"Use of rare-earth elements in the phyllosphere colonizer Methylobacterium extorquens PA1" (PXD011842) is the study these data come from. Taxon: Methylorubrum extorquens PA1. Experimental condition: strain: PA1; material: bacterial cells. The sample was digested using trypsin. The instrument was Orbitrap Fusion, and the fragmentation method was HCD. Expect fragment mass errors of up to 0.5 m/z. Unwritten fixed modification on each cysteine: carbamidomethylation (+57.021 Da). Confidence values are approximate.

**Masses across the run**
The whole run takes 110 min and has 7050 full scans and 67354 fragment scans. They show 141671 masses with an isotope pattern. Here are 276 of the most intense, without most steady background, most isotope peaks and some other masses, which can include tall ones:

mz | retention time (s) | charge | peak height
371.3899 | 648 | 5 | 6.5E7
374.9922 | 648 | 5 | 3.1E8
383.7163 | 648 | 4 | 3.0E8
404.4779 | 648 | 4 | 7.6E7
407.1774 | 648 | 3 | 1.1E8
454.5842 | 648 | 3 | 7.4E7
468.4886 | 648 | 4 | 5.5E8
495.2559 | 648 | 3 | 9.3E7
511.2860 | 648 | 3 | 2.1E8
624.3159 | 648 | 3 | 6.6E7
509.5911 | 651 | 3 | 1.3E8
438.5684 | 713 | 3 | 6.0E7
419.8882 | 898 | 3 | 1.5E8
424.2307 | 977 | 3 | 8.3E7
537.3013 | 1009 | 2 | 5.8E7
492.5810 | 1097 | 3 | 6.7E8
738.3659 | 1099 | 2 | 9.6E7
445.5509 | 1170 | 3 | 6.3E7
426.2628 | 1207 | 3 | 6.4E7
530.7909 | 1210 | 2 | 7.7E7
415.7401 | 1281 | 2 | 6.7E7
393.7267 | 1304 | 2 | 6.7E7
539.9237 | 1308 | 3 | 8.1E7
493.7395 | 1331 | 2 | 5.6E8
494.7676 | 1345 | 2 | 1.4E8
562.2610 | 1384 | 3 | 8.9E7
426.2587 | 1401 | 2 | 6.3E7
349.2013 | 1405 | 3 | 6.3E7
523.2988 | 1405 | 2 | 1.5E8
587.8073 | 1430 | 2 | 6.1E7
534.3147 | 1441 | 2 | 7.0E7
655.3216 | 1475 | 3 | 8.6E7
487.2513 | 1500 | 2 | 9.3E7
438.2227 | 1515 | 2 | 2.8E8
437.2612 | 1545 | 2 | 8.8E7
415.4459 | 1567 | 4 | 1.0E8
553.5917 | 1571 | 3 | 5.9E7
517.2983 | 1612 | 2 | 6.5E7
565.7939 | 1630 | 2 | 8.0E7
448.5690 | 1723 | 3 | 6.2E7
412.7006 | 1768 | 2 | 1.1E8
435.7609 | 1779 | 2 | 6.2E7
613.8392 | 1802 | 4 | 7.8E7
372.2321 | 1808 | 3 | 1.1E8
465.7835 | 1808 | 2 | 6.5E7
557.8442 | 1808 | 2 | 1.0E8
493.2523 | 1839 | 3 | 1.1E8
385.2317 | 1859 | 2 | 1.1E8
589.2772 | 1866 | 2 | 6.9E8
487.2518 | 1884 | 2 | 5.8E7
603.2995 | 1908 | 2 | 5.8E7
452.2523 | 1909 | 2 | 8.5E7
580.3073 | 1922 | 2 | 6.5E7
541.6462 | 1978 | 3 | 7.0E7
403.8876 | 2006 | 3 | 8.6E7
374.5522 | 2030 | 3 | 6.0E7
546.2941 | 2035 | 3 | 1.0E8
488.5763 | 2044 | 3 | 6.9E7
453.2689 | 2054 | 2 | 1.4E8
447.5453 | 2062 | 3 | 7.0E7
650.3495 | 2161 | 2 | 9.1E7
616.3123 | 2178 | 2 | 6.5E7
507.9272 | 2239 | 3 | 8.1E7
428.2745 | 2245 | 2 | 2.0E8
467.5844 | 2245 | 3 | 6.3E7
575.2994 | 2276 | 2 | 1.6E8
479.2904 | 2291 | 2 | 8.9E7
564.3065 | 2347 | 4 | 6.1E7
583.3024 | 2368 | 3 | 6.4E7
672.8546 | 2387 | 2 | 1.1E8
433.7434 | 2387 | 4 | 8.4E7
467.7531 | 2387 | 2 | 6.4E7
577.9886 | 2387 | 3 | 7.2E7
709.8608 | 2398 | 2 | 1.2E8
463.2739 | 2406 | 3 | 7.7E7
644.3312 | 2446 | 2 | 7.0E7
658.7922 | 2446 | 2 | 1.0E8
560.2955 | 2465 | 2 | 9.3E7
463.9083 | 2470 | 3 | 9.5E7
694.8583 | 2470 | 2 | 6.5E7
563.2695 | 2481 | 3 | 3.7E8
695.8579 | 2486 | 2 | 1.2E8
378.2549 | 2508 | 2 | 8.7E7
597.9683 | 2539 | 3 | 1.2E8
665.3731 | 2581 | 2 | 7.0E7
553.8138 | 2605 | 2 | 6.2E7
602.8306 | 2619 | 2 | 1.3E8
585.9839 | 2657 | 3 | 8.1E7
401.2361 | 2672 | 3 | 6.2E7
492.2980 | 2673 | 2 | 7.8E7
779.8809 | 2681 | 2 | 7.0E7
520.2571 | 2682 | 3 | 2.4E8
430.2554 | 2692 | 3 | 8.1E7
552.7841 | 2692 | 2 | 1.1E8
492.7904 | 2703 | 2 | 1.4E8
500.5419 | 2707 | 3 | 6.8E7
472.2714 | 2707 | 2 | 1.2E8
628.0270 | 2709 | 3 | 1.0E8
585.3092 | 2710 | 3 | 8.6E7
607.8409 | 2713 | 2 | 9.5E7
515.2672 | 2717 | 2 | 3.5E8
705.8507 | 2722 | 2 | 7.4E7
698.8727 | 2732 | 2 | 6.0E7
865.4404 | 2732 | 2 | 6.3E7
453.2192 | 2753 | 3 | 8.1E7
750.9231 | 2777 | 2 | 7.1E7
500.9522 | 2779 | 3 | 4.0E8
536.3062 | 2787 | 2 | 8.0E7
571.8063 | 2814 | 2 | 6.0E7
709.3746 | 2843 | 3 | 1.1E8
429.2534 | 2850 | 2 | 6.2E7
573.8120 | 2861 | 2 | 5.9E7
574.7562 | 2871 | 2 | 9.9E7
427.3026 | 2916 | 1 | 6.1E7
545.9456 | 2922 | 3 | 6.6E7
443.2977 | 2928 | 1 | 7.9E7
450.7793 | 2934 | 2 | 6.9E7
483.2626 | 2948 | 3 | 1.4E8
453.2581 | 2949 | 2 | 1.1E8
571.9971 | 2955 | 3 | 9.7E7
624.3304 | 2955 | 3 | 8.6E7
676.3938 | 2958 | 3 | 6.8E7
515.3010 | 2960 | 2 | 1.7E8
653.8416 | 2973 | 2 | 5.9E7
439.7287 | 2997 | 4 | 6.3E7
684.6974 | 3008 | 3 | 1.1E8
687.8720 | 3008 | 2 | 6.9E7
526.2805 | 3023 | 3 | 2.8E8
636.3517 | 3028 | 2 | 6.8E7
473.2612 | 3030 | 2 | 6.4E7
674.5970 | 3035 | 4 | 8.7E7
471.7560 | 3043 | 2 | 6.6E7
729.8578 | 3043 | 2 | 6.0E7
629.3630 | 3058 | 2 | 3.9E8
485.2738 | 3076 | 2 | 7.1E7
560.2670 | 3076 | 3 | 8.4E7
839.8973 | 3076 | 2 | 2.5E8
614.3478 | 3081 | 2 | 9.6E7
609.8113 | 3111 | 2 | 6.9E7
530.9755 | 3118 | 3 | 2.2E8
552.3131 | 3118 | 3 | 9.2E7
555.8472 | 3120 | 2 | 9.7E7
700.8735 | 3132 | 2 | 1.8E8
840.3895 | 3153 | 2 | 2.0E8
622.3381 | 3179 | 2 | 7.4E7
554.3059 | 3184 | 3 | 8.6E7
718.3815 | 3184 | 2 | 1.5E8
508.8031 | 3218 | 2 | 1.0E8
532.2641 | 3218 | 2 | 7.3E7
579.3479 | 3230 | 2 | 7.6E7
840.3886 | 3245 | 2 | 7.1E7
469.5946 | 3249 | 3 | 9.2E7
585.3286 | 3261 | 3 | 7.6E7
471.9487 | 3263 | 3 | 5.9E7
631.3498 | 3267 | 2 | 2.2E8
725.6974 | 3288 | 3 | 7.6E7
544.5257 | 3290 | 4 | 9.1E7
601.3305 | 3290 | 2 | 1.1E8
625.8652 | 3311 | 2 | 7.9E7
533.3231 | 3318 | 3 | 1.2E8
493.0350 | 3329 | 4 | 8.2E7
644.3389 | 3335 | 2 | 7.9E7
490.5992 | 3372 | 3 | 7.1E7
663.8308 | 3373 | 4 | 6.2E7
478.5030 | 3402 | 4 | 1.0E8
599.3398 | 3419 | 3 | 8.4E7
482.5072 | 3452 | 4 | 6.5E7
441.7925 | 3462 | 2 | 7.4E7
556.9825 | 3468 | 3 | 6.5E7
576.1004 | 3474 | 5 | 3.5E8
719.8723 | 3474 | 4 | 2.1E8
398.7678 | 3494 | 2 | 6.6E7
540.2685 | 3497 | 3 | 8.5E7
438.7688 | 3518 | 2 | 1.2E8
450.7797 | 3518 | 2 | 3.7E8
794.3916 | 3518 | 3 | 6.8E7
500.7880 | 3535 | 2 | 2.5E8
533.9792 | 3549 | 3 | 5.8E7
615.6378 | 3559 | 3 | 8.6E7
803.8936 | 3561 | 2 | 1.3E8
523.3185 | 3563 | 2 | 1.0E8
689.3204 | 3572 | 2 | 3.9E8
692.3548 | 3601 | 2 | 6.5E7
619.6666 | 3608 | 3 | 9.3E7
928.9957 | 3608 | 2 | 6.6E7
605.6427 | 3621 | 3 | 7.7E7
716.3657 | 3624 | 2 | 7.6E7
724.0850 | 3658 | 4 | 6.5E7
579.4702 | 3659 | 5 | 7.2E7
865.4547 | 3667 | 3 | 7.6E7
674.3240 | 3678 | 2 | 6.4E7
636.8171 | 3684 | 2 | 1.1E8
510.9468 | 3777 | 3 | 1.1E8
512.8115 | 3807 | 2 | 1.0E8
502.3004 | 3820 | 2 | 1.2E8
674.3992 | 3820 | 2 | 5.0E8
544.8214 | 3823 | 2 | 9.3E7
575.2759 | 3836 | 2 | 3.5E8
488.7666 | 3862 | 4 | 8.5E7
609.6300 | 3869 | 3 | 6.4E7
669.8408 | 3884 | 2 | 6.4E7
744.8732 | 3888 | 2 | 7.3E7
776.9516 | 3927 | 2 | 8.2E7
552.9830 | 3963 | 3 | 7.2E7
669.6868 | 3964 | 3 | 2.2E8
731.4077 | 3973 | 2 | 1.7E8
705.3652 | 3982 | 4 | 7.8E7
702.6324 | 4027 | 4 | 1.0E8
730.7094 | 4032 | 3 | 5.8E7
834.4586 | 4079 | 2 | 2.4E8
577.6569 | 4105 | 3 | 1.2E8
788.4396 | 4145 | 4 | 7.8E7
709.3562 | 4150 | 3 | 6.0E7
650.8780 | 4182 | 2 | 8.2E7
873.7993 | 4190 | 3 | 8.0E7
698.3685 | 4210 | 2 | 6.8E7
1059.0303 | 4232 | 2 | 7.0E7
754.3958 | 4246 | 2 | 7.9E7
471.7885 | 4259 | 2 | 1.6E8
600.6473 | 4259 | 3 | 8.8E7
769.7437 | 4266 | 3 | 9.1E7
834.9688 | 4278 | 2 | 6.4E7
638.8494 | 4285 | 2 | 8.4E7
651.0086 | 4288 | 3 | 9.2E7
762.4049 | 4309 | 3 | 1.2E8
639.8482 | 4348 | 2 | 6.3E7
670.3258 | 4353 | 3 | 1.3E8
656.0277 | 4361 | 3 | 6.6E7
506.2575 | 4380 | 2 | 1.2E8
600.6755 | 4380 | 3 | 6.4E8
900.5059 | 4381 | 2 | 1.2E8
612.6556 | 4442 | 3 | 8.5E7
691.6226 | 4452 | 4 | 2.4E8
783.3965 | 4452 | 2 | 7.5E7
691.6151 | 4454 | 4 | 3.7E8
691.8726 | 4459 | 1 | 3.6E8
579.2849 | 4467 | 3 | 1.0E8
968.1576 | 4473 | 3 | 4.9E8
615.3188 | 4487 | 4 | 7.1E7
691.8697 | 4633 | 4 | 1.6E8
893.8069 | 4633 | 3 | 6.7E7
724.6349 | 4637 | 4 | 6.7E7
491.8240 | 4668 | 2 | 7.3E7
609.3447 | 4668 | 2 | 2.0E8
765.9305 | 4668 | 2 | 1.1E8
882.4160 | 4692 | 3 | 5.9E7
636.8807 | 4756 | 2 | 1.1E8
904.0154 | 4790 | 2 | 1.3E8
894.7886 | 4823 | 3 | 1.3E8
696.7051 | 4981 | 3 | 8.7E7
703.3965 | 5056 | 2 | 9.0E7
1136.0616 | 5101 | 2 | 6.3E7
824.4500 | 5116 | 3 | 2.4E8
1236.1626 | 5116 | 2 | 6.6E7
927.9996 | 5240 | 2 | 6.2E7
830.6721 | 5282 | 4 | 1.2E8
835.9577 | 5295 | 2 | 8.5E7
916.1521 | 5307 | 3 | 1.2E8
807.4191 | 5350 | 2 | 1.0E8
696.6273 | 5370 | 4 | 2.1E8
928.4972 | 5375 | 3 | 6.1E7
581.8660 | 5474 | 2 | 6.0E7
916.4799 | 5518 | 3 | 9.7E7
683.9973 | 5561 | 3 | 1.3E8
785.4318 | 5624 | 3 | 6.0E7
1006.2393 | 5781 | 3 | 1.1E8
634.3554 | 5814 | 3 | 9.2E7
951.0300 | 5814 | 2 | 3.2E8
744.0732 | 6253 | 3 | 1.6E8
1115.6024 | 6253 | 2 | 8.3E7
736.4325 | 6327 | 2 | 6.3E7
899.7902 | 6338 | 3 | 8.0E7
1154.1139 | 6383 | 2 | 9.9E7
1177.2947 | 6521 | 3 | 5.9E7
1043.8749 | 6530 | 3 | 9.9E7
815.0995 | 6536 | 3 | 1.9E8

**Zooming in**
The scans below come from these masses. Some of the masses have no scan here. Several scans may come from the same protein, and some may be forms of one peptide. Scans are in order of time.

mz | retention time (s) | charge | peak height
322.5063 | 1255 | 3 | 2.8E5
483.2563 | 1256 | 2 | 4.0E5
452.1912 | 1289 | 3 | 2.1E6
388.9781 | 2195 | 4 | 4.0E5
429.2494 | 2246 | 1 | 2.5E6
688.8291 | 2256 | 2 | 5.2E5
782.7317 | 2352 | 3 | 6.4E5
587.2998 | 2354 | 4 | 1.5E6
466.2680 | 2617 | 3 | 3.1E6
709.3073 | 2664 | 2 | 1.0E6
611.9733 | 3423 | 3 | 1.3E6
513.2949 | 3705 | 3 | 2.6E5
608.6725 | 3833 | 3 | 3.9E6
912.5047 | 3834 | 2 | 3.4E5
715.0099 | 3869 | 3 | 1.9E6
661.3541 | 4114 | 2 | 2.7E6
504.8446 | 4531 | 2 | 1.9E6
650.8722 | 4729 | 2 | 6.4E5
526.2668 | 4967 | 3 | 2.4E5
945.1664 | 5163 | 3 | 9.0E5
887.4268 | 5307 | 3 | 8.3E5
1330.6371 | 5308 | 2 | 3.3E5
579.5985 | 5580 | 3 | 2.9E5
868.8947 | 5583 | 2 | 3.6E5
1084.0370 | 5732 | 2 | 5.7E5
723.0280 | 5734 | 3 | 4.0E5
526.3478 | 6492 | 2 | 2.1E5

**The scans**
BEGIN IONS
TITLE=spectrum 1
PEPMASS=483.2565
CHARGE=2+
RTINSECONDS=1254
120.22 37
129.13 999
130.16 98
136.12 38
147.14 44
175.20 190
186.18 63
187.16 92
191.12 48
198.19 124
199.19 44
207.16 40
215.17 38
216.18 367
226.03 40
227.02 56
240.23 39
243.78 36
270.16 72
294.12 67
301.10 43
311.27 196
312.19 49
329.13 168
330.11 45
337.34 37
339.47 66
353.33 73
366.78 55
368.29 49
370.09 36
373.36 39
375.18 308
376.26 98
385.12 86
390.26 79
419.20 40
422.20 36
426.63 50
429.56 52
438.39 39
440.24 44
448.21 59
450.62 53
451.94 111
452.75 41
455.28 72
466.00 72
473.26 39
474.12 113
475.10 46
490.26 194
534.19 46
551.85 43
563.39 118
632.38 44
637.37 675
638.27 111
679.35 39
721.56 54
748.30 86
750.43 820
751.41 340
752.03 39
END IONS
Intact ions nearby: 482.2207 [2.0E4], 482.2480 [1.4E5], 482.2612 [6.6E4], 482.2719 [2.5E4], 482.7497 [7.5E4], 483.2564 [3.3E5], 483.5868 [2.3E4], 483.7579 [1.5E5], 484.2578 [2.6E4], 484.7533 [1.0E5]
Suggested sequence: SKLFDAER 99%
Source protein: Peptide chain release factor 1 (prfA, A9W1A4, Methylorubrum extorquens)
Fragment ions:
120.22	F immonium
175.20	y1
198.19	b2-H2O
216.18	b2
311.27	b3-H2O
329.13	b3
375.18	y3
376.26	y3 isotope
473.26	y4-NH3
474.12	prec-H2O^2+
490.26	y4
563.39	a5
637.37	y5
638.27	y5 isotope
750.43	y6
751.41	y6 isotope

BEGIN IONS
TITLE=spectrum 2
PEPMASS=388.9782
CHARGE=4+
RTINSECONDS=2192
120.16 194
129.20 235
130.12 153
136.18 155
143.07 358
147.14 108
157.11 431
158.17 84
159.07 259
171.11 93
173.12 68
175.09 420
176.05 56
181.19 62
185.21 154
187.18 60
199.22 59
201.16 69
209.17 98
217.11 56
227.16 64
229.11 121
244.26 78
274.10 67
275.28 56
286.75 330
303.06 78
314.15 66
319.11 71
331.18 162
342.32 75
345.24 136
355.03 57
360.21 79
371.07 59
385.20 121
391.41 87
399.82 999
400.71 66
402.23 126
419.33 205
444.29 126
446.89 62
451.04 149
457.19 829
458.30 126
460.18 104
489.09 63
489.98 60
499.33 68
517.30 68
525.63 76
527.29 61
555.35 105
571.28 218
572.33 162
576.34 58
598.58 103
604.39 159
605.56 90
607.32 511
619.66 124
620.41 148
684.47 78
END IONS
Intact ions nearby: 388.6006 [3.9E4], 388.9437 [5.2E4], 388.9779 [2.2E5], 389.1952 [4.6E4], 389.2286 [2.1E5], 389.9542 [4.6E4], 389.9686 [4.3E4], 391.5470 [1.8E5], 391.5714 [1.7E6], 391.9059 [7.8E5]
Suggested sequence: ALLSVRDPEAVARR 99%
Source protein: Chromosome partitioning protein ParB (BK022_08090, A0A1S1P728, Methylorubrum extorquens)
Fragment ions:
157.11	a2 or y1-H2O
175.09	y1
185.21	b2
286.75	y5^2+
314.15	y2-NH3
331.18	y2
385.20	b4
399.82	y7^2+
402.23	y3
457.19	y8^2+
555.35	y5-NH3
572.33	y5

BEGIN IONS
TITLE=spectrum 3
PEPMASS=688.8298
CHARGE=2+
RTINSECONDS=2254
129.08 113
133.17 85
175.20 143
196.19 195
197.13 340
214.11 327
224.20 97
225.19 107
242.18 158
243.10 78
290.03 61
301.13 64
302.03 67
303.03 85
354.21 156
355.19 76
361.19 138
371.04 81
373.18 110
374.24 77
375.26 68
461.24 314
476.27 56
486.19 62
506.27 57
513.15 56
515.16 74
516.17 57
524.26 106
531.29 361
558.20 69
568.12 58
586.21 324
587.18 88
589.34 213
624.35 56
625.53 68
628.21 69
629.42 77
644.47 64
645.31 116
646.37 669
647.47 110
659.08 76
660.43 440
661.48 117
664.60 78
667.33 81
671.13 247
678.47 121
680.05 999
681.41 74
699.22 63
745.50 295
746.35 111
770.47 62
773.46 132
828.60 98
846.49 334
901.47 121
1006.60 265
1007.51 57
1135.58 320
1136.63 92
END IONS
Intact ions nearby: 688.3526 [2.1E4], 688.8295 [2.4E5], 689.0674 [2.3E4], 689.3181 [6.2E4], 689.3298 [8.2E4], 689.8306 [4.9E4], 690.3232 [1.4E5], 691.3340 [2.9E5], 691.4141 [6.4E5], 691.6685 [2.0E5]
Suggested sequence: QIECTVN[Deamidated]GIGER 98%
Source protein: 2-isopropylmalate synthase (leuA, A0A2N9AQT8, Methylorubrum extorquens)
Fragment ions:
175.20	y1
214.11	a2
224.20	b2-H2O
225.19	b2-NH3
242.18	b2
354.21	b3-NH3
361.19	y3
373.18	y7^2+
531.29	b4 or y5
629.42	y6-NH3
646.37	y6
647.47	y6 isotope
680.05	prec-H2O^2+
745.50	y7
746.35	y7 isotope
846.49	y8
1006.60	y9
1007.51	y9 isotope
1135.58	y10
1136.63	y10 isotope

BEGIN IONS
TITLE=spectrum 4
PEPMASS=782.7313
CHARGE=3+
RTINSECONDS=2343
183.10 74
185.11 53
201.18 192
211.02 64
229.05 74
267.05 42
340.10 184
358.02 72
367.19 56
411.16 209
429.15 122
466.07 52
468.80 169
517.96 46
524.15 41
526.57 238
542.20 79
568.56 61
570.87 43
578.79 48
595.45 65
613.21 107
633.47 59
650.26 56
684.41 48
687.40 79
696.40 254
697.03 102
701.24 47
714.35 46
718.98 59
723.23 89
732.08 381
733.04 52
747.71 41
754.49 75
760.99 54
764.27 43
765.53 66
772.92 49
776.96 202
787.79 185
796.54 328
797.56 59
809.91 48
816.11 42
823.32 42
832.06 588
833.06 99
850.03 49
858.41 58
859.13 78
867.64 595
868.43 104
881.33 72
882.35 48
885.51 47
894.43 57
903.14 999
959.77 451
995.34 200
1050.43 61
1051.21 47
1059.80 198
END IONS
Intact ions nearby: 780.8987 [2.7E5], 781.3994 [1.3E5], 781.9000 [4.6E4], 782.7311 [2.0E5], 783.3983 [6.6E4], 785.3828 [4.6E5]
Suggested sequence: EVEALAAAEAPQDDTPRPGRPR 99%
Source protein: Chromosome partitioning protein ParB (BK022_08090, A0A1S1P728, Methylorubrum extorquens)
Fragment ions:
201.18	a2
211.02	b2-H2O
229.05	b2
340.10	b3-H2O
358.02	b3
411.16	b4-H2O or y3-NH3
429.15	b4
468.80	y8^2+
526.57	b11^2+ or y9^2+
542.20	b5
613.21	b6
684.41	b7
696.40	y12^2+
723.23	y13-H2O^2+ or y13-NH3^2+
732.08	y13^2+
776.96	prec-H2O^3+
787.79	y14-NH3^2+ or y14-H2O^2+
796.54	y14^2+
832.06	y15^2+
867.64	y16^2+
903.14	y17^2+
959.77	y18^2+ or b19^2+
995.34	y19^2+
1059.80	y20^2+

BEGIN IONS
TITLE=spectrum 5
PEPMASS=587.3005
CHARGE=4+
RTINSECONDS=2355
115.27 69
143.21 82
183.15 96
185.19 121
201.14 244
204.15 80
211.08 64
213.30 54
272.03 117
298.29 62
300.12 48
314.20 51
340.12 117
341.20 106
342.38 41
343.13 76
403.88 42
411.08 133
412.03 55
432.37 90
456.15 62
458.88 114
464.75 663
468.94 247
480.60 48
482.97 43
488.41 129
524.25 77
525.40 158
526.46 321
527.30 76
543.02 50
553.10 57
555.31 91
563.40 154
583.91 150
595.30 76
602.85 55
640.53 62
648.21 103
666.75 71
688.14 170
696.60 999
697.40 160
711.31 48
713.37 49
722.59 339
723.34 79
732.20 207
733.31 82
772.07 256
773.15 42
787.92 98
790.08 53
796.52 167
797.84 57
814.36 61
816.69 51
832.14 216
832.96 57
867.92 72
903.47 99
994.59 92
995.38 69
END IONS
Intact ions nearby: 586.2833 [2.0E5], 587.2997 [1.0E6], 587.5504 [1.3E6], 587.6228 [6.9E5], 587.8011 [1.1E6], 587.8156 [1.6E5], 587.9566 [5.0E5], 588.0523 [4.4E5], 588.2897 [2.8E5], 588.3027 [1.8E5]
The same neutral mass as scan 4, in a different charge state and at about the same time. Shared peaks include scan 4's y8^2+, y12^2+, y13^2+, y14^2+ and y15^2+.
Suggested sequence: EVEALAAAEAPQDDTPRPGRPR 99%
Source protein: Chromosome partitioning protein ParB (BK022_08090, A0A1S1P728, Methylorubrum extorquens)
Fragment ions:
201.14	a2
211.08	b2-H2O
272.03	y2
340.12	b3-H2O
411.08	b4-H2O or y3-NH3
432.37	y11^3+
464.75	y12^3+
468.94	y8^2+
488.41	y13^3+
524.25	b5-H2O
526.46	y9^2+ or b11^2+
555.31	y15^3+
583.91	y10^2+
595.30	b6-H2O
648.21	b13^2+ or y11^2+
696.60	y12^2+
732.20	y13^2+
796.52	y14^2+
832.14	y15^2+

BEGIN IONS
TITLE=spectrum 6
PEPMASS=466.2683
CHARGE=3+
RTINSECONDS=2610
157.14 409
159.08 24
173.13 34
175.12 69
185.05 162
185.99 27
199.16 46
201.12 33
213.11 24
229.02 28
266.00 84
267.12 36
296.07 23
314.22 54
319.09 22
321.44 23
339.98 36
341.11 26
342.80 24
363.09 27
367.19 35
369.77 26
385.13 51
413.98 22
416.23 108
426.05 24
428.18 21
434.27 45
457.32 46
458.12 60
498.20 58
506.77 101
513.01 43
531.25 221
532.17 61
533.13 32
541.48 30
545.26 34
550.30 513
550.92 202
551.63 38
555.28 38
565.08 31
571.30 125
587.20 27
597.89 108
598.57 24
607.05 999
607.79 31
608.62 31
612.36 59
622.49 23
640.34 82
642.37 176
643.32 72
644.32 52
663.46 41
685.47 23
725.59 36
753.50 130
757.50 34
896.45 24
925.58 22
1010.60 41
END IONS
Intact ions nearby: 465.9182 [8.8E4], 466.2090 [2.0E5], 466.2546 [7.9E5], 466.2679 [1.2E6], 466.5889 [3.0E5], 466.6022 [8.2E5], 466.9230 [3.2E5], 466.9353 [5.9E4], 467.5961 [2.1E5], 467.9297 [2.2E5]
Compared with scan 2, the neutral mass is about 156.10 Da lighter. Shared peaks include that scan's b2, b4 and y1. Shifted by that mass: that scan's y5 to 416.23 (y4 here).
Suggested sequence: ALLSVRDPEAVAR 99%
Source protein: Chromosome partitioning protein ParB (BK022_08090, A0A1S1P728, Methylorubrum extorquens)
Fragment ions:
157.14	a2 or y1-H2O
175.12	y1
185.05	b2
385.13	b4
416.23	y4
457.32	y8^2+
506.77	y9^2+
545.26	y5
550.30	y10^2+
597.89	y11-H2O^2+
607.05	y11^2+
640.34	b6
642.37	y6
643.32	y6 isotope
663.46	y12^2+

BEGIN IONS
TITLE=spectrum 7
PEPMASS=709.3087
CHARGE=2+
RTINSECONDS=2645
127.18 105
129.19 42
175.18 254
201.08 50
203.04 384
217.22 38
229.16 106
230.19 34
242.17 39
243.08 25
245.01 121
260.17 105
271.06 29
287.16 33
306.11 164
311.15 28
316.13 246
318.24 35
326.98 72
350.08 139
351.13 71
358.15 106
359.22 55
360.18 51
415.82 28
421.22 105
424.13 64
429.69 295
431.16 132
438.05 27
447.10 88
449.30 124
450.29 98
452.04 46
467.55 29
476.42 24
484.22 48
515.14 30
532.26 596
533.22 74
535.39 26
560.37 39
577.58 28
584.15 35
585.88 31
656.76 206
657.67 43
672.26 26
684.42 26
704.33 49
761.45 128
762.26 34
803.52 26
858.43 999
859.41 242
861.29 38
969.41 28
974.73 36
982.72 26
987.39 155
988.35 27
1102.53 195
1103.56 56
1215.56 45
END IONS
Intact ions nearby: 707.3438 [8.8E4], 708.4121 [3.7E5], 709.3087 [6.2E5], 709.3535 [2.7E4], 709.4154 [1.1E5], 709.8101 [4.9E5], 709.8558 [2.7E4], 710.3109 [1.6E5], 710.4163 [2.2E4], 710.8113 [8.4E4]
Suggested sequence: AMIDEPGGDPEMR 99%
Source protein: Peptide chain release factor 1 (prfA, A9W1A4, Methylorubrum extorquens)
Fragment ions:
175.18	y1
203.04	b2
306.11	y2
316.13	b3
429.69	y8^2+
431.16	b4
515.14	y4-NH3
532.26	y4
533.22	y4 isotope
560.37	b5
704.33	y6
761.45	y7
762.26	y7 isotope
858.43	y8
859.41	y8 isotope
969.41	y9-H2O
987.39	y9
988.35	y9 isotope
1102.53	y10
1103.56	y10 isotope
1215.56	y11

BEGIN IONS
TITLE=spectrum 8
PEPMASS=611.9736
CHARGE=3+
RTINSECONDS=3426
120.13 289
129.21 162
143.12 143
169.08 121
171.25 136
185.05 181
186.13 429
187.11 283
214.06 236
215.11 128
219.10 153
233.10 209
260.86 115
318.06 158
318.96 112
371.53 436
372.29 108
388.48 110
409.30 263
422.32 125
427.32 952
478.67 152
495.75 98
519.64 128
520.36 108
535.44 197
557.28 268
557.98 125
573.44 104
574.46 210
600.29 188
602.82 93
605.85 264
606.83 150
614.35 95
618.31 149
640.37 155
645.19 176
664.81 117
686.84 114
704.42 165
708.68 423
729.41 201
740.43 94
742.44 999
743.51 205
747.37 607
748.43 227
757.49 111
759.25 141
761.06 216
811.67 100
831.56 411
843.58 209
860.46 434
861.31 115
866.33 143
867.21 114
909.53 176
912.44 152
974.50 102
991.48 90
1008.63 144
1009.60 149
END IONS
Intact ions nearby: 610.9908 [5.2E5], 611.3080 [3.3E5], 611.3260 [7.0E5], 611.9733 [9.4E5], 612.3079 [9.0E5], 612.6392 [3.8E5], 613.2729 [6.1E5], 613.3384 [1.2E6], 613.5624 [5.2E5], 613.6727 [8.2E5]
Suggested sequence: HSETYEIMTPASVGLAK 99%
Source protein: 2-isopropylmalate synthase (leuA, A0A2N9AQT8, Methylorubrum extorquens)
Fragment ions:
129.21	y1-H2O
371.53	y8^2+
422.32	y9^2+
574.46	y6
600.29	b5-H2O
618.31	b5
742.44	y8
743.51	y8 isotope
747.37	b6
748.43	b6 isotope
843.58	y9
860.46	b7
861.31	b7 isotope
991.48	b8

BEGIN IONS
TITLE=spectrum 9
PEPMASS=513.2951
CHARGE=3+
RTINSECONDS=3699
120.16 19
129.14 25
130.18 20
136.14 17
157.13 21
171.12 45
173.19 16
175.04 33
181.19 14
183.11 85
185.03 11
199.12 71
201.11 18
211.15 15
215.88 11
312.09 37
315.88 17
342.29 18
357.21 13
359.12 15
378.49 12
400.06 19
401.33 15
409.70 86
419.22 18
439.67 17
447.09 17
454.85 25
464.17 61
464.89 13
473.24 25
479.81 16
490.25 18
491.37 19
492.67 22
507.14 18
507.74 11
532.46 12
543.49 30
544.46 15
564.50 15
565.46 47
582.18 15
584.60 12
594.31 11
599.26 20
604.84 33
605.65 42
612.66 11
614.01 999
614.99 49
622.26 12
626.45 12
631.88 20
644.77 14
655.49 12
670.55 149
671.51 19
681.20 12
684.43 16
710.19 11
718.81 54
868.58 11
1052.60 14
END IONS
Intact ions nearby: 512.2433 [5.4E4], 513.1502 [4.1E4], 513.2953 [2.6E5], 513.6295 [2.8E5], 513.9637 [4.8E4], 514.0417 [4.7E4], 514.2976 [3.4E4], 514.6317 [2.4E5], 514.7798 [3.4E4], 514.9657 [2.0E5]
Suggested sequence: TPIPSDRLDAILAR 99%
Source protein: Peptide chain release factor 1 (prfA, A9W1A4, Methylorubrum extorquens)
Fragment ions:
157.13	y1-H2O
171.12	a2
175.04	y1
199.12	b2
312.09	b3
409.70	y11^3+
464.17	y8^2+
543.49	y5
565.46	y10^2+
604.84	y11-H2O^2+
614.01	y11^2+
670.55	y12^2+
718.81	y13^2+

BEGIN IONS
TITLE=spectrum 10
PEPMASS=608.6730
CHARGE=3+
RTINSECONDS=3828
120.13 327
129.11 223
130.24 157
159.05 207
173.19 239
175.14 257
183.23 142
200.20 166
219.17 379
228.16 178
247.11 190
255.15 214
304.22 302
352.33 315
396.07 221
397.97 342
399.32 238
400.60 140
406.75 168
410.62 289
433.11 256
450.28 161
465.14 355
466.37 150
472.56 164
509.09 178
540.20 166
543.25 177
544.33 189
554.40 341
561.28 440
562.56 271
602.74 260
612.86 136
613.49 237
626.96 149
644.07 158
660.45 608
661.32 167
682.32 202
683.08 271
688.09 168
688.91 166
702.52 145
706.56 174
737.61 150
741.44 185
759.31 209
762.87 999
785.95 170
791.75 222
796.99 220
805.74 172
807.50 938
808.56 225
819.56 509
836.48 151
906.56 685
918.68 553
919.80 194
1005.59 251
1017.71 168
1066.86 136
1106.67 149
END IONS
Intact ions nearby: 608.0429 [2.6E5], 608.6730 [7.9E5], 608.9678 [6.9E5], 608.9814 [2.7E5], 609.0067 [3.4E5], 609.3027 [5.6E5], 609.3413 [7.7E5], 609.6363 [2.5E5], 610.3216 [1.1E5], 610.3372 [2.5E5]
Suggested sequence: ITHIPTGVVVFVQEER 99%
Source protein: Peptide chain release factor 1 (prfA, A9W1A4, Methylorubrum extorquens)
Fragment ions:
120.13	F immonium
175.14	y1
304.22	y2
352.33	b3
410.62	b8^2+
433.11	y3
465.14	b4
543.25	y4-H2O
561.28	y4
562.56	b5
660.45	y5
661.32	y5 isotope
702.52	b7-H2O
805.74	y14^2+
807.50	y6
808.56	y6 isotope
819.56	b8
906.56	y7
918.68	b9
919.80	b9 isotope
1005.59	y8
1017.71	b10

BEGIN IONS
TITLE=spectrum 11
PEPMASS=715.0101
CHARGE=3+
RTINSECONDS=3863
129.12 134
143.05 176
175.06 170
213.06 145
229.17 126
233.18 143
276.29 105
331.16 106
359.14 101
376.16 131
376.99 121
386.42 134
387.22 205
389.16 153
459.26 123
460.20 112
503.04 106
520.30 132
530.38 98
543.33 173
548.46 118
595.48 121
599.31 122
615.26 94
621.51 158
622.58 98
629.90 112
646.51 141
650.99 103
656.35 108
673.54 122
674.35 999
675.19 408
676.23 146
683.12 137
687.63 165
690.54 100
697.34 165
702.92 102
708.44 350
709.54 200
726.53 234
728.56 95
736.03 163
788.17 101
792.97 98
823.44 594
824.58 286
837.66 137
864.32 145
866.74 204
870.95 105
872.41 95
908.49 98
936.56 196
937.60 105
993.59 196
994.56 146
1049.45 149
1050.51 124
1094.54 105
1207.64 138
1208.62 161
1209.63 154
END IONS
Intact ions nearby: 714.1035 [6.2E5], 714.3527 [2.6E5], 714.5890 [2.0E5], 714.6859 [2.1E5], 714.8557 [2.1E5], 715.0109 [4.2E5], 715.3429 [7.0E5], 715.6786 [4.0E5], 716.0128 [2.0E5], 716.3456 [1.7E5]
Suggested sequence: TRADVMPYDTGIDSTMLTR 99%
Source protein: 2-isopropylmalate synthase (leuA, A0A2N9AQT8, Methylorubrum extorquens)
Fragment ions:
175.06	y1
276.29	y2
386.42	b7^2+
389.16	y3
520.30	y4
543.33	b5
595.48	b11-H2O^2+
621.51	y5
656.35	b6-H2O
674.35	b6
675.19	b6 isotope
708.44	y6
709.54	y6 isotope
823.44	y7
824.58	y7 isotope
936.56	y8
937.60	y8 isotope
993.59	y9
994.56	y9 isotope
1049.45	b9
1050.51	b9 isotope
1094.54	y10
1207.64	b11

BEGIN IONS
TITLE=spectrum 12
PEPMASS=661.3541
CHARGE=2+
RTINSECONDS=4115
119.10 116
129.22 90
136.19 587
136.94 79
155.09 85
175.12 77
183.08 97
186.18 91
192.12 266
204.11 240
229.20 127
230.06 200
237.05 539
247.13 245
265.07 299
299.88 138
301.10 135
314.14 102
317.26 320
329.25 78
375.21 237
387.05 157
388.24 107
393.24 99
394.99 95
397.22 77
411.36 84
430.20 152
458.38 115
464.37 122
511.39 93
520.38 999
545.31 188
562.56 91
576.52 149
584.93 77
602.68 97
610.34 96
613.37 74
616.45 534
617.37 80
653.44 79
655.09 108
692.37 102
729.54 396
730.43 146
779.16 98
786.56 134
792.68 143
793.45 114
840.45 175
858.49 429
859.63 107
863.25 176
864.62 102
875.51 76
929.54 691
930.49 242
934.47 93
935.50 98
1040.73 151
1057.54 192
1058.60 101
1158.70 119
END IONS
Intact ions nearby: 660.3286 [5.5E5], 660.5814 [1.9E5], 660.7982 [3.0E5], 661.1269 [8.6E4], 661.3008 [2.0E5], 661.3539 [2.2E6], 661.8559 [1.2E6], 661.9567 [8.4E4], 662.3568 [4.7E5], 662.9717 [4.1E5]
Suggested sequence: YTQAELADLLGK 99%
Source protein: Chromosome partitioning protein ParB (BK022_08090, A0A1S1P728, Methylorubrum extorquens)
Fragment ions:
186.18	y2-H2O
204.11	y2
237.05	a2
247.13	b2-H2O
265.07	b2
317.26	y3
375.21	b3-H2O
393.24	b3
430.20	y4
520.38	y10-H2O^2+
545.31	y5
616.45	y6
617.37	y6 isotope
729.54	y7
730.43	y7 isotope
840.45	y8-H2O
858.49	y8
859.63	y8 isotope
875.51	b8-NH3
929.54	y9
930.49	y9 isotope
1057.54	y10
1058.60	y10 isotope
1158.70	y11

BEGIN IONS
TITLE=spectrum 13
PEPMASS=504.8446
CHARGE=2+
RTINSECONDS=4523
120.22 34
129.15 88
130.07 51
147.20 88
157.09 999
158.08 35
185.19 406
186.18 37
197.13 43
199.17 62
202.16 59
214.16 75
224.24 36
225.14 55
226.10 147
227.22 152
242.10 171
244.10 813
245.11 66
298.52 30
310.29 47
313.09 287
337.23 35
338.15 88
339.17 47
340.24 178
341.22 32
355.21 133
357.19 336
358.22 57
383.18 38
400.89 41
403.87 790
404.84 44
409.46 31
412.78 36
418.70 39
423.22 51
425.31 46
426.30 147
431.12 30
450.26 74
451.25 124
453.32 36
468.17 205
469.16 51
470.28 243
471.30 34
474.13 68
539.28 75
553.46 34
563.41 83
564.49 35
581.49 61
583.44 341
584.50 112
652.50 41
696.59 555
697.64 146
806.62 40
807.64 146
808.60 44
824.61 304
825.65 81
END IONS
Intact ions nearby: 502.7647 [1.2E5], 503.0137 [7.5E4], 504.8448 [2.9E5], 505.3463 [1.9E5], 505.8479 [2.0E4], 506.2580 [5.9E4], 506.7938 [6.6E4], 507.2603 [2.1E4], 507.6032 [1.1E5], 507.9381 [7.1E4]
Suggested sequence: ALQLILLPK 99%
Source protein: Peptide chain release factor 1 (prfA, A9W1A4, Methylorubrum extorquens)
Fragment ions:
129.15	y1-H2O
147.20	y1
157.09	a2
185.19	b2
226.10	y2-H2O
227.22	y2-NH3
244.10	y2
313.09	b3
340.24	y3-NH3
357.19	y3
358.22	y3 isotope
426.30	b4
453.32	y4-NH3
470.28	y4
471.30	y4 isotope
539.28	b5
583.44	y5
584.50	y5 isotope
652.50	b6
696.59	y6
697.64	y6 isotope
807.64	y7-NH3
808.60	y7-NH3 isotope
824.61	y7
825.65	y7 isotope

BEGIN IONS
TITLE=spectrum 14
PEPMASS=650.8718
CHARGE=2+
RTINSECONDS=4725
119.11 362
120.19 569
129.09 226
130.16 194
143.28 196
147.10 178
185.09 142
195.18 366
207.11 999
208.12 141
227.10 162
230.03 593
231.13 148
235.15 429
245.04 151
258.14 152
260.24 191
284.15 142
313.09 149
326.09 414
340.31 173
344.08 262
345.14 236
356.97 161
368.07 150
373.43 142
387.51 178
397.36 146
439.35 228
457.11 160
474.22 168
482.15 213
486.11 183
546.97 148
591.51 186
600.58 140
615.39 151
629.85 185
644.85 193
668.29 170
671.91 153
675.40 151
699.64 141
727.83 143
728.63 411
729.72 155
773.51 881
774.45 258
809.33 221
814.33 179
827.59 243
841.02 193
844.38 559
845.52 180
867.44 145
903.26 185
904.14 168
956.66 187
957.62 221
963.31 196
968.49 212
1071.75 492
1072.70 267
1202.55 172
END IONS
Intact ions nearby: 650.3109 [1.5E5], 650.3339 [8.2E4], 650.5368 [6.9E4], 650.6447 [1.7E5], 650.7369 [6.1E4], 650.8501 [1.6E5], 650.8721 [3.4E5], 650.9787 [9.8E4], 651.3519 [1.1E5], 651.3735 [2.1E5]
Suggested sequence: TQDEVIEIILK 99%
Source protein: 2-isopropylmalate synthase (leuA, A0A2N9AQT8, Methylorubrum extorquens)
Fragment ions:
129.09	y1-H2O
147.10	y1
230.03	b2
260.24	y2
373.43	y3
457.11	b4-NH3
474.22	b4
600.58	y10^2+
615.39	y5
668.29	b6-H2O
728.63	y6
729.72	y6 isotope
827.59	y7
956.66	y8
1071.75	y9
1072.70	y9 isotope

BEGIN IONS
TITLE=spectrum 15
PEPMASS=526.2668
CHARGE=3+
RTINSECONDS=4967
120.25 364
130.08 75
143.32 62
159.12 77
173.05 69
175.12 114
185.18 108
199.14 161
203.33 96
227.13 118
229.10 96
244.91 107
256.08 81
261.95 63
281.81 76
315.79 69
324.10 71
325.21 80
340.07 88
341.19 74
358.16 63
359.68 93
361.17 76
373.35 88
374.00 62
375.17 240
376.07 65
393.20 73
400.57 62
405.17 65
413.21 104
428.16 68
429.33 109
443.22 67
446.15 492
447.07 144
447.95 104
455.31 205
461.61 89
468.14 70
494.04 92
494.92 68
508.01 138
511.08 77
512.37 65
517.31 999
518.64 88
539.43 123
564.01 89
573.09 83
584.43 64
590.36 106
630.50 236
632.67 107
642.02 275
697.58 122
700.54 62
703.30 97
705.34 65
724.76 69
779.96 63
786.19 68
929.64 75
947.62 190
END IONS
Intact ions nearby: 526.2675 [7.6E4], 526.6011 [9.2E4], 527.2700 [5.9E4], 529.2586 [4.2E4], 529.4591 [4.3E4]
Suggested sequence: FSEPELDELAASIR 99%
Source protein: Chromosome partitioning protein ParB (BK022_08090, A0A1S1P728, Methylorubrum extorquens)
Fragment ions:
120.25	F immonium
175.12	y1
315.79	y6^2+
358.16	y3-NH3
375.17	y3
376.07	y3 isotope
428.16	y4-H2O
443.22	b4-H2O
446.15	y4
447.07	y4 isotope
517.31	y5
590.36	b5
630.50	y6
703.30	b6

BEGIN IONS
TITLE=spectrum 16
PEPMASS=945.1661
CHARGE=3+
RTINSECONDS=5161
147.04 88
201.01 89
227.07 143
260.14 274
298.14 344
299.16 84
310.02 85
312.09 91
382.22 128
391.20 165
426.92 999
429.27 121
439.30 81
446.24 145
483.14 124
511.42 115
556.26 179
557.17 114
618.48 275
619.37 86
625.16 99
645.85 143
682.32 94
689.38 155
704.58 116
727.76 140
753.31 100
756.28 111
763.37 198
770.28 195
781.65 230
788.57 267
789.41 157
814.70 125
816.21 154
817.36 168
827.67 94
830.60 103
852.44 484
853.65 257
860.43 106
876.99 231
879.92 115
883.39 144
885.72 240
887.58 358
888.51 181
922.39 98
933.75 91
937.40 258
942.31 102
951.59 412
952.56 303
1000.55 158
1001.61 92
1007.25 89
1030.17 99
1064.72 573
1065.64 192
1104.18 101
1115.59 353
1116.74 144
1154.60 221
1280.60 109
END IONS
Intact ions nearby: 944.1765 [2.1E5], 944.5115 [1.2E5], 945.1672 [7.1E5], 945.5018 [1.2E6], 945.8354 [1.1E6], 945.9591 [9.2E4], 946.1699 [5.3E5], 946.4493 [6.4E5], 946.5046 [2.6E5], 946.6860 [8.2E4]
Suggested sequence: IHTSAATVAVLPEAEEVDIVVNEADLK 99%
Source protein: Peptide chain release factor 1 (prfA, A9W1A4, Methylorubrum extorquens)
Fragment ions:
147.04	y1
260.14	y2
391.20	b8^2+
426.92	b9^2+
429.27	y4-NH3
439.30	b4
446.24	y4
645.85	b13^2+
682.32	b7
689.38	y6
763.37	b8-H2O or y14-H2O^2+
781.65	b8
788.57	y7
789.41	y7 isotope
852.44	b9
860.43	b17^2+
885.72	y16^2+
887.58	y8
888.51	y8 isotope
942.31	y17^2+
951.59	b10
952.56	b10 isotope
1000.55	y9
1001.61	y9 isotope
1064.72	b11
1065.64	b11 isotope
1115.59	y10
1116.74	y10 isotope

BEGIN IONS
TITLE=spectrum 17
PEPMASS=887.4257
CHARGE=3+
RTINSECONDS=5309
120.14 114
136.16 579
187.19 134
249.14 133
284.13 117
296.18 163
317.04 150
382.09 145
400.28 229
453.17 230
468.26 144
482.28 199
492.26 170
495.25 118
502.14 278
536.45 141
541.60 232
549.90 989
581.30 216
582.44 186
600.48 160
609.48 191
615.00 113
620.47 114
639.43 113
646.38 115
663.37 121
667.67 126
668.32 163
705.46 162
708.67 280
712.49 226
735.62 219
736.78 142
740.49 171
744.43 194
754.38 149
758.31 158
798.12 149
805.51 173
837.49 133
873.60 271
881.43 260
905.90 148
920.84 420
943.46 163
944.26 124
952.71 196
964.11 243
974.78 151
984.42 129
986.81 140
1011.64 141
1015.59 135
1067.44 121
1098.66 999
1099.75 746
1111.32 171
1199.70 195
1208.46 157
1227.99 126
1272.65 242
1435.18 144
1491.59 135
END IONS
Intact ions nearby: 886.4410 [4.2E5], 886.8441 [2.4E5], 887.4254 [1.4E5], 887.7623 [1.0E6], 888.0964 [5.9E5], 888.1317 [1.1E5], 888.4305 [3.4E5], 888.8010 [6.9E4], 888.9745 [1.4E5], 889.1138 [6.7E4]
Suggested sequence: SGATTINLPDTVGYATPQEYGAMFR 90%
Source protein: 2-isopropylmalate synthase (leuA, A0A2N9AQT8, Methylorubrum extorquens)
Fragment ions:
120.14	F immonium
136.16	Y immonium
400.28	b5-H2O
453.17	y3
549.90	y9^2+
581.30	y5
600.48	y10^2+
740.49	b8-H2O
744.43	y6
758.31	b8
873.60	y7
1098.66	y9
1099.75	y9 isotope
1199.70	y10

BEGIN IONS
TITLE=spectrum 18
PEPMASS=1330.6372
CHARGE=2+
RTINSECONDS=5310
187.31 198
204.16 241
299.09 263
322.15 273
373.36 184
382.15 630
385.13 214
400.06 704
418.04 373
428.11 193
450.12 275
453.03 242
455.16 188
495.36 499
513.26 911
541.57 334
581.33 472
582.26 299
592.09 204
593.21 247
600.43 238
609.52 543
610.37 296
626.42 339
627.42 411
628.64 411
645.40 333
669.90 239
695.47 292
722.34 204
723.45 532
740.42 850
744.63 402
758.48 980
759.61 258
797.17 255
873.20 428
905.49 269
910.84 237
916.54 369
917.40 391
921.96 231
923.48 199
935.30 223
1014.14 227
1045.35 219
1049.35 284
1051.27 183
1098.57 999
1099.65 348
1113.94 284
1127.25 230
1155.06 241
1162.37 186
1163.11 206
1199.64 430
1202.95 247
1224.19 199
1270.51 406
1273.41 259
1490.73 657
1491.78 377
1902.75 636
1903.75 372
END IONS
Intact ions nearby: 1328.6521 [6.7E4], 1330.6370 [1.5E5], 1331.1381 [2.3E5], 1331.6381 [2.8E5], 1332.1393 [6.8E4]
Same neutral mass as scan 17, in a different charge state and at about the same time. The peaks in common include that scan's b8, y3, y5, y6, y7, y9 and y10.
Suggested sequence: SGATTINLPDTVGYATPQEYGAMFR 99%
Source protein: 2-isopropylmalate synthase (leuA, A0A2N9AQT8, Methylorubrum extorquens)
Fragment ions:
299.09	b4-H2O
322.15	y2
418.04	b5
453.03	y3
513.26	b6-H2O
581.33	y5
627.42	b7-H2O
645.40	b7
740.42	b8-H2O
744.63	y6
758.48	b8
759.61	b8 isotope
873.20	y7
1098.57	y9
1099.65	y9 isotope
1199.64	y10
1270.51	y11
1490.73	y13
1491.78	y13 isotope
1902.75	y17
1903.75	y17 isotope

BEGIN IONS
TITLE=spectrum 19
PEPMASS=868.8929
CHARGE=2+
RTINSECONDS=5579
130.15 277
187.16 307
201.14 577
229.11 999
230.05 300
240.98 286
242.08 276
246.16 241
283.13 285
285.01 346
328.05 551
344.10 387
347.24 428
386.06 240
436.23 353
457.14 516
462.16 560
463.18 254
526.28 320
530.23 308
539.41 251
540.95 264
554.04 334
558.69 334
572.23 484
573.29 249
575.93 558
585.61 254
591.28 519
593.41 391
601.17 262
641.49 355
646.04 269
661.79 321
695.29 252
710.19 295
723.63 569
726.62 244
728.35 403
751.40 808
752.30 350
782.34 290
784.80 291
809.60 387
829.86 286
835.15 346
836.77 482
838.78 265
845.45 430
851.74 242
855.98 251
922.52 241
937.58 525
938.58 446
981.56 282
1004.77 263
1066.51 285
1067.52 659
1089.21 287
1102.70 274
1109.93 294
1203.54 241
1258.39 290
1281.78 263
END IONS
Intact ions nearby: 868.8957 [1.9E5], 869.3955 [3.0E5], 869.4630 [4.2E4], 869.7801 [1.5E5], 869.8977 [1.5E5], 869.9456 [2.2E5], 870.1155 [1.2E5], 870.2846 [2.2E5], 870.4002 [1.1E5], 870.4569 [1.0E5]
Suggested sequence: DLVEDVEWSAMDATR 99%
Source protein: 2-isopropylmalate synthase (leuA, A0A2N9AQT8, Methylorubrum extorquens)
Fragment ions:
201.14	a2
229.11	b2
328.05	b3
347.24	y3
457.14	b4
462.16	y4
572.23	b5
593.41	y5
751.40	y7
752.30	y7 isotope
782.34	b7-H2O
937.58	y8
1066.51	y9

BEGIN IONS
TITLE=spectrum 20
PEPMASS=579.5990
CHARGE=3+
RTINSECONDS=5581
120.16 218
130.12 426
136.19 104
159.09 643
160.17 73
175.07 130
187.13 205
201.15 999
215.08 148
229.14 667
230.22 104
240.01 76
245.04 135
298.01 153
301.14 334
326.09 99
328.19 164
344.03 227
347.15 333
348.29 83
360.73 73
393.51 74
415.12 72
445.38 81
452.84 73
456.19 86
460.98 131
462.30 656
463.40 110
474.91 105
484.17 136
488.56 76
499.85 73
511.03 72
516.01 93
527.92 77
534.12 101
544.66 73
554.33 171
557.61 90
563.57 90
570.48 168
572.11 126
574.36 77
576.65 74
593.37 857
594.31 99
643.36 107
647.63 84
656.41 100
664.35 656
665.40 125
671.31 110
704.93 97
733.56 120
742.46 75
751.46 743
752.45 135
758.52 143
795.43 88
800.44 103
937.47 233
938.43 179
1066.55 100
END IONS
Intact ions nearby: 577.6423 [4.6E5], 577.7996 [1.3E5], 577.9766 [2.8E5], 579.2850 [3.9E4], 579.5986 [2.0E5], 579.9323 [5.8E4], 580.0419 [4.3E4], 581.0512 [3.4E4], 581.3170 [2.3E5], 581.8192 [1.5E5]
Same neutral mass as scan 19, in a different charge state and at about the same time. Shared peaks include that scan's b2, b3, y3, y4, y5, y7, y8 and y9.
Suggested sequence: DLVEDVEWSAMDATR 99%
Source protein: 2-isopropylmalate synthase (leuA, A0A2N9AQT8, Methylorubrum extorquens)
Fragment ions:
159.09	W immonium
175.07	y1
201.15	a2
229.14	b2
328.19	b3
347.15	y3
462.30	y4
463.40	y4 isotope
534.12	y9^2+
554.33	b5-H2O
574.36	y10-H2O^2+
593.37	y5
594.31	y5 isotope
643.36	a6
664.35	y6
665.40	y6 isotope
671.31	b6
751.46	y7
752.45	y7 isotope
800.44	b7
937.47	y8
938.43	y8 isotope
1066.55	y9

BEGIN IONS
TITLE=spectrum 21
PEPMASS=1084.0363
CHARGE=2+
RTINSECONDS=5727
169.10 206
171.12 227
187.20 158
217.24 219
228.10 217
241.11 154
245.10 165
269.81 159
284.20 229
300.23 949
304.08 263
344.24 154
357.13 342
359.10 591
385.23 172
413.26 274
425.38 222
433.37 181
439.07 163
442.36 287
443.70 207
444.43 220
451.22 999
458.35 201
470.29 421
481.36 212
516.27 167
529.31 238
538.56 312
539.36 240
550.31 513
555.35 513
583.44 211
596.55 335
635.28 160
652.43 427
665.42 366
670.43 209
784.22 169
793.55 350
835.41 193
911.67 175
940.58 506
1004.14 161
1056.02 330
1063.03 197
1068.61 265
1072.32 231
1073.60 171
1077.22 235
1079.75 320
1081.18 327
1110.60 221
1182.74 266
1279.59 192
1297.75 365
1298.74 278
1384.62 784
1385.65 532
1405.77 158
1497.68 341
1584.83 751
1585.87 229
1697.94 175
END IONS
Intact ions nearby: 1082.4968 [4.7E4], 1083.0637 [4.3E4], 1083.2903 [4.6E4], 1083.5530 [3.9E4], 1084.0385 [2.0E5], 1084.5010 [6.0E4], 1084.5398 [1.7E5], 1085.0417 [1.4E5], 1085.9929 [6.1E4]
Suggested sequence: LGELGISLSDNQFQDVFER 99%
Source protein: 2-isopropylmalate synthase (leuA, A0A2N9AQT8, Methylorubrum extorquens)
Fragment ions:
171.12	b2
300.23	b3
304.08	y2
385.23	a4
413.26	b4
433.37	y3-H2O
442.36	a5
451.22	y3
470.29	b5
550.31	y4
555.35	a6
583.44	b6
652.43	b7-H2O
665.42	y5
670.43	b7
793.55	y6
940.58	y7
1068.61	y8
1182.74	y9
1279.59	y10-H2O
1297.75	y10
1298.74	y10 isotope
1384.62	y11
1385.65	y11 isotope
1497.68	y12
1584.83	y13
1585.87	y13 isotope
1697.94	y14

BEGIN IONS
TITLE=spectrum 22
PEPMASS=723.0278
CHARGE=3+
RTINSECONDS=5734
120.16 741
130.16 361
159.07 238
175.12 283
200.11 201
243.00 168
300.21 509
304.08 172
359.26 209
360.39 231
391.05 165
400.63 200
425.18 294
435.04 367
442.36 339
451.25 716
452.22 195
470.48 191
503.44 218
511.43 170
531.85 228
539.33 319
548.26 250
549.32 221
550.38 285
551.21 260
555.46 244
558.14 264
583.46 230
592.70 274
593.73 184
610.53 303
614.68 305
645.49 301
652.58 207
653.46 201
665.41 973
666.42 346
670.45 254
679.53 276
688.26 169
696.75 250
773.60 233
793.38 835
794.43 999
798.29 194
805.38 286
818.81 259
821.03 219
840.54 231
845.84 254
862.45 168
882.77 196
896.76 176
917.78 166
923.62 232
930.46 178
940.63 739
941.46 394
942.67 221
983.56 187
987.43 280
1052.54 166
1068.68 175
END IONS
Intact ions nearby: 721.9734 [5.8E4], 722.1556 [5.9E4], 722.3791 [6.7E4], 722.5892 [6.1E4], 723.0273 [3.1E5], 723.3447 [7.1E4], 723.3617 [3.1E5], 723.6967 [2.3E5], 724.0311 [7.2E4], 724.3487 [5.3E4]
The same neutral mass as scan 21, in a different charge state and at about the same time. Recurring here: scan 21's b7, y2, y3, y4, y5, y6, y7 and y8.
Suggested sequence: LGELGISLSDNQFQDVFER 99%
Source protein: 2-isopropylmalate synthase (leuA, A0A2N9AQT8, Methylorubrum extorquens)
Fragment ions:
120.16	F immonium
175.12	y1
300.21	b3
304.08	y2
442.36	a5
451.25	y3
452.22	y3 isotope
550.38	y4
583.46	b6
614.68	b12^2+
665.41	y5
666.42	y5 isotope
670.45	b7
793.38	y6
940.63	y7
941.46	y7 isotope
1068.68	y8

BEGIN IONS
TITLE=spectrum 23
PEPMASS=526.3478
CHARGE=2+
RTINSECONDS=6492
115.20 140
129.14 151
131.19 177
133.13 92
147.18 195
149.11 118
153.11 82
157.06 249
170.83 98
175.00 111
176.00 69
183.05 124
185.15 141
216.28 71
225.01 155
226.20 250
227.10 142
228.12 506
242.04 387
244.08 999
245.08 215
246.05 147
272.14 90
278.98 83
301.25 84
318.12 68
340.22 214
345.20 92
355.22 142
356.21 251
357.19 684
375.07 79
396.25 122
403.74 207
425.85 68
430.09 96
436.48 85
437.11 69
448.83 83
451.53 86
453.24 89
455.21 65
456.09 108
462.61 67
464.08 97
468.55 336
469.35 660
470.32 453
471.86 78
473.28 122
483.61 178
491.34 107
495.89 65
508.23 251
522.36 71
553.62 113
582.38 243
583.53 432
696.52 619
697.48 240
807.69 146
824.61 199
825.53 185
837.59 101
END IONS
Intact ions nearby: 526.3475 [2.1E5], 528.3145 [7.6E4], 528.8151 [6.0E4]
Relative to scan 13, the neutral mass is about 43.01 Da heavier. Recurring here: that scan's y1, y2, y3, y4, y5, y6 and y7. Moved by the same mass: that scan's b2 to 228.12, b3 to 356.21, b5 to 582.38.
Suggested sequence: [Carbamyl]-ALQLILLPK 90%
Source protein: Peptide chain release factor 1 (prfA, A9W1A4, Methylorubrum extorquens)
Fragment ions:
115.20	b1
129.14	y1-H2O
147.18	y1
226.20	y2-H2O
228.12	b2
244.08	y2
340.22	y3-NH3
356.21	b3
357.19	y3
469.35	b4 or y8^2+
470.32	y4
582.38	b5
583.53	y5
696.52	y6
697.48	y6 isotope
824.61	y7

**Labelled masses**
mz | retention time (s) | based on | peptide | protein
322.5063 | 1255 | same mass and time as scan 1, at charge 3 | SKLFDAER | prfA
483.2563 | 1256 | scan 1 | SKLFDAER | prfA
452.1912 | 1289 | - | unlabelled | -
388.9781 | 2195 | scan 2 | ALLSVRDPEAVARR | Chromosome partitioning protein ParB (A0A1S1P728)
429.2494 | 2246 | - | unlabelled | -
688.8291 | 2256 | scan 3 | QIECTVN[Deamidated]GIGER | leuA
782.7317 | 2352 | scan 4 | EVEALAAAEAPQDDTPRPGRPR | Chromosome partitioning protein ParB (A0A1S1P728)
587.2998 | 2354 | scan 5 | EVEALAAAEAPQDDTPRPGRPR | Chromosome partitioning protein ParB (A0A1S1P728)
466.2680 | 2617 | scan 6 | ALLSVRDPEAVAR | Chromosome partitioning protein ParB (A0A1S1P728)
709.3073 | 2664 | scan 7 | AMIDEPGGDPEMR | prfA
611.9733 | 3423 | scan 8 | HSETYEIMTPASVGLAK | leuA
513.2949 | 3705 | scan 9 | TPIPSDRLDAILAR | prfA
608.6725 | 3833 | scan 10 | ITHIPTGVVVFVQEER | prfA
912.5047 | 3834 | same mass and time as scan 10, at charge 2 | ITHIPTGVVVFVQEER | prfA
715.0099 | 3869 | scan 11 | TRADVMPYDTGIDSTMLTR | leuA
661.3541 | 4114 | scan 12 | YTQAELADLLGK | Chromosome partitioning protein ParB (A0A1S1P728)
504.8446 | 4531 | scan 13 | ALQLILLPK | prfA
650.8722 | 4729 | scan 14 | TQDEVIEIILK | leuA
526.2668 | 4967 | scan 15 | FSEPELDELAASIR | Chromosome partitioning protein ParB (A0A1S1P728)
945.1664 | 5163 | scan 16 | IHTSAATVAVLPEAEEVDIVVNEADLK | prfA
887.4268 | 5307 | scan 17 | SGATTINLPDTVGYATPQEYGAMFR | leuA
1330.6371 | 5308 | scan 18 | SGATTINLPDTVGYATPQEYGAMFR | leuA
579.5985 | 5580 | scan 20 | DLVEDVEWSAMDATR | leuA
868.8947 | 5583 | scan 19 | DLVEDVEWSAMDATR | leuA
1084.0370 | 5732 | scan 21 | LGELGISLSDNQFQDVFER | leuA
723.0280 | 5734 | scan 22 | LGELGISLSDNQFQDVFER | leuA
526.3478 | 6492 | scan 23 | [Carbamyl]-ALQLILLPK | prfA

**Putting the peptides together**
- Scans 1, 7, 9, 10, 13, 16 and 23: 6 peptides of Peptide chain release factor 1 (prfA, A9W1A4, Methylorubrum extorquens). These scans cover residues 2-15, 65-77, 97-105, 198-224, 247-262 and 277-284 of its 361 residues.
- Scans 2, 4, 5, 6, 12 and 15: 5 peptides of Chromosome partitioning protein ParB (BK022_08090, A0A1S1P728, Methylorubrum extorquens). These scans cover residues 56-69, 153-164, 198-211 and 221-242 of its 298 residues.
- Scans 3, 8, 11, 14, 17, 18, 19, 20, 21 and 22: 7 peptides of 2-isopropylmalate synthase (leuA, A0A2N9AQT8, Methylorubrum extorquens). These scans cover residues 121-131, 138-152, 168-192, 231-242, 257-275, 314-330 and 348-366 of its 520 residues.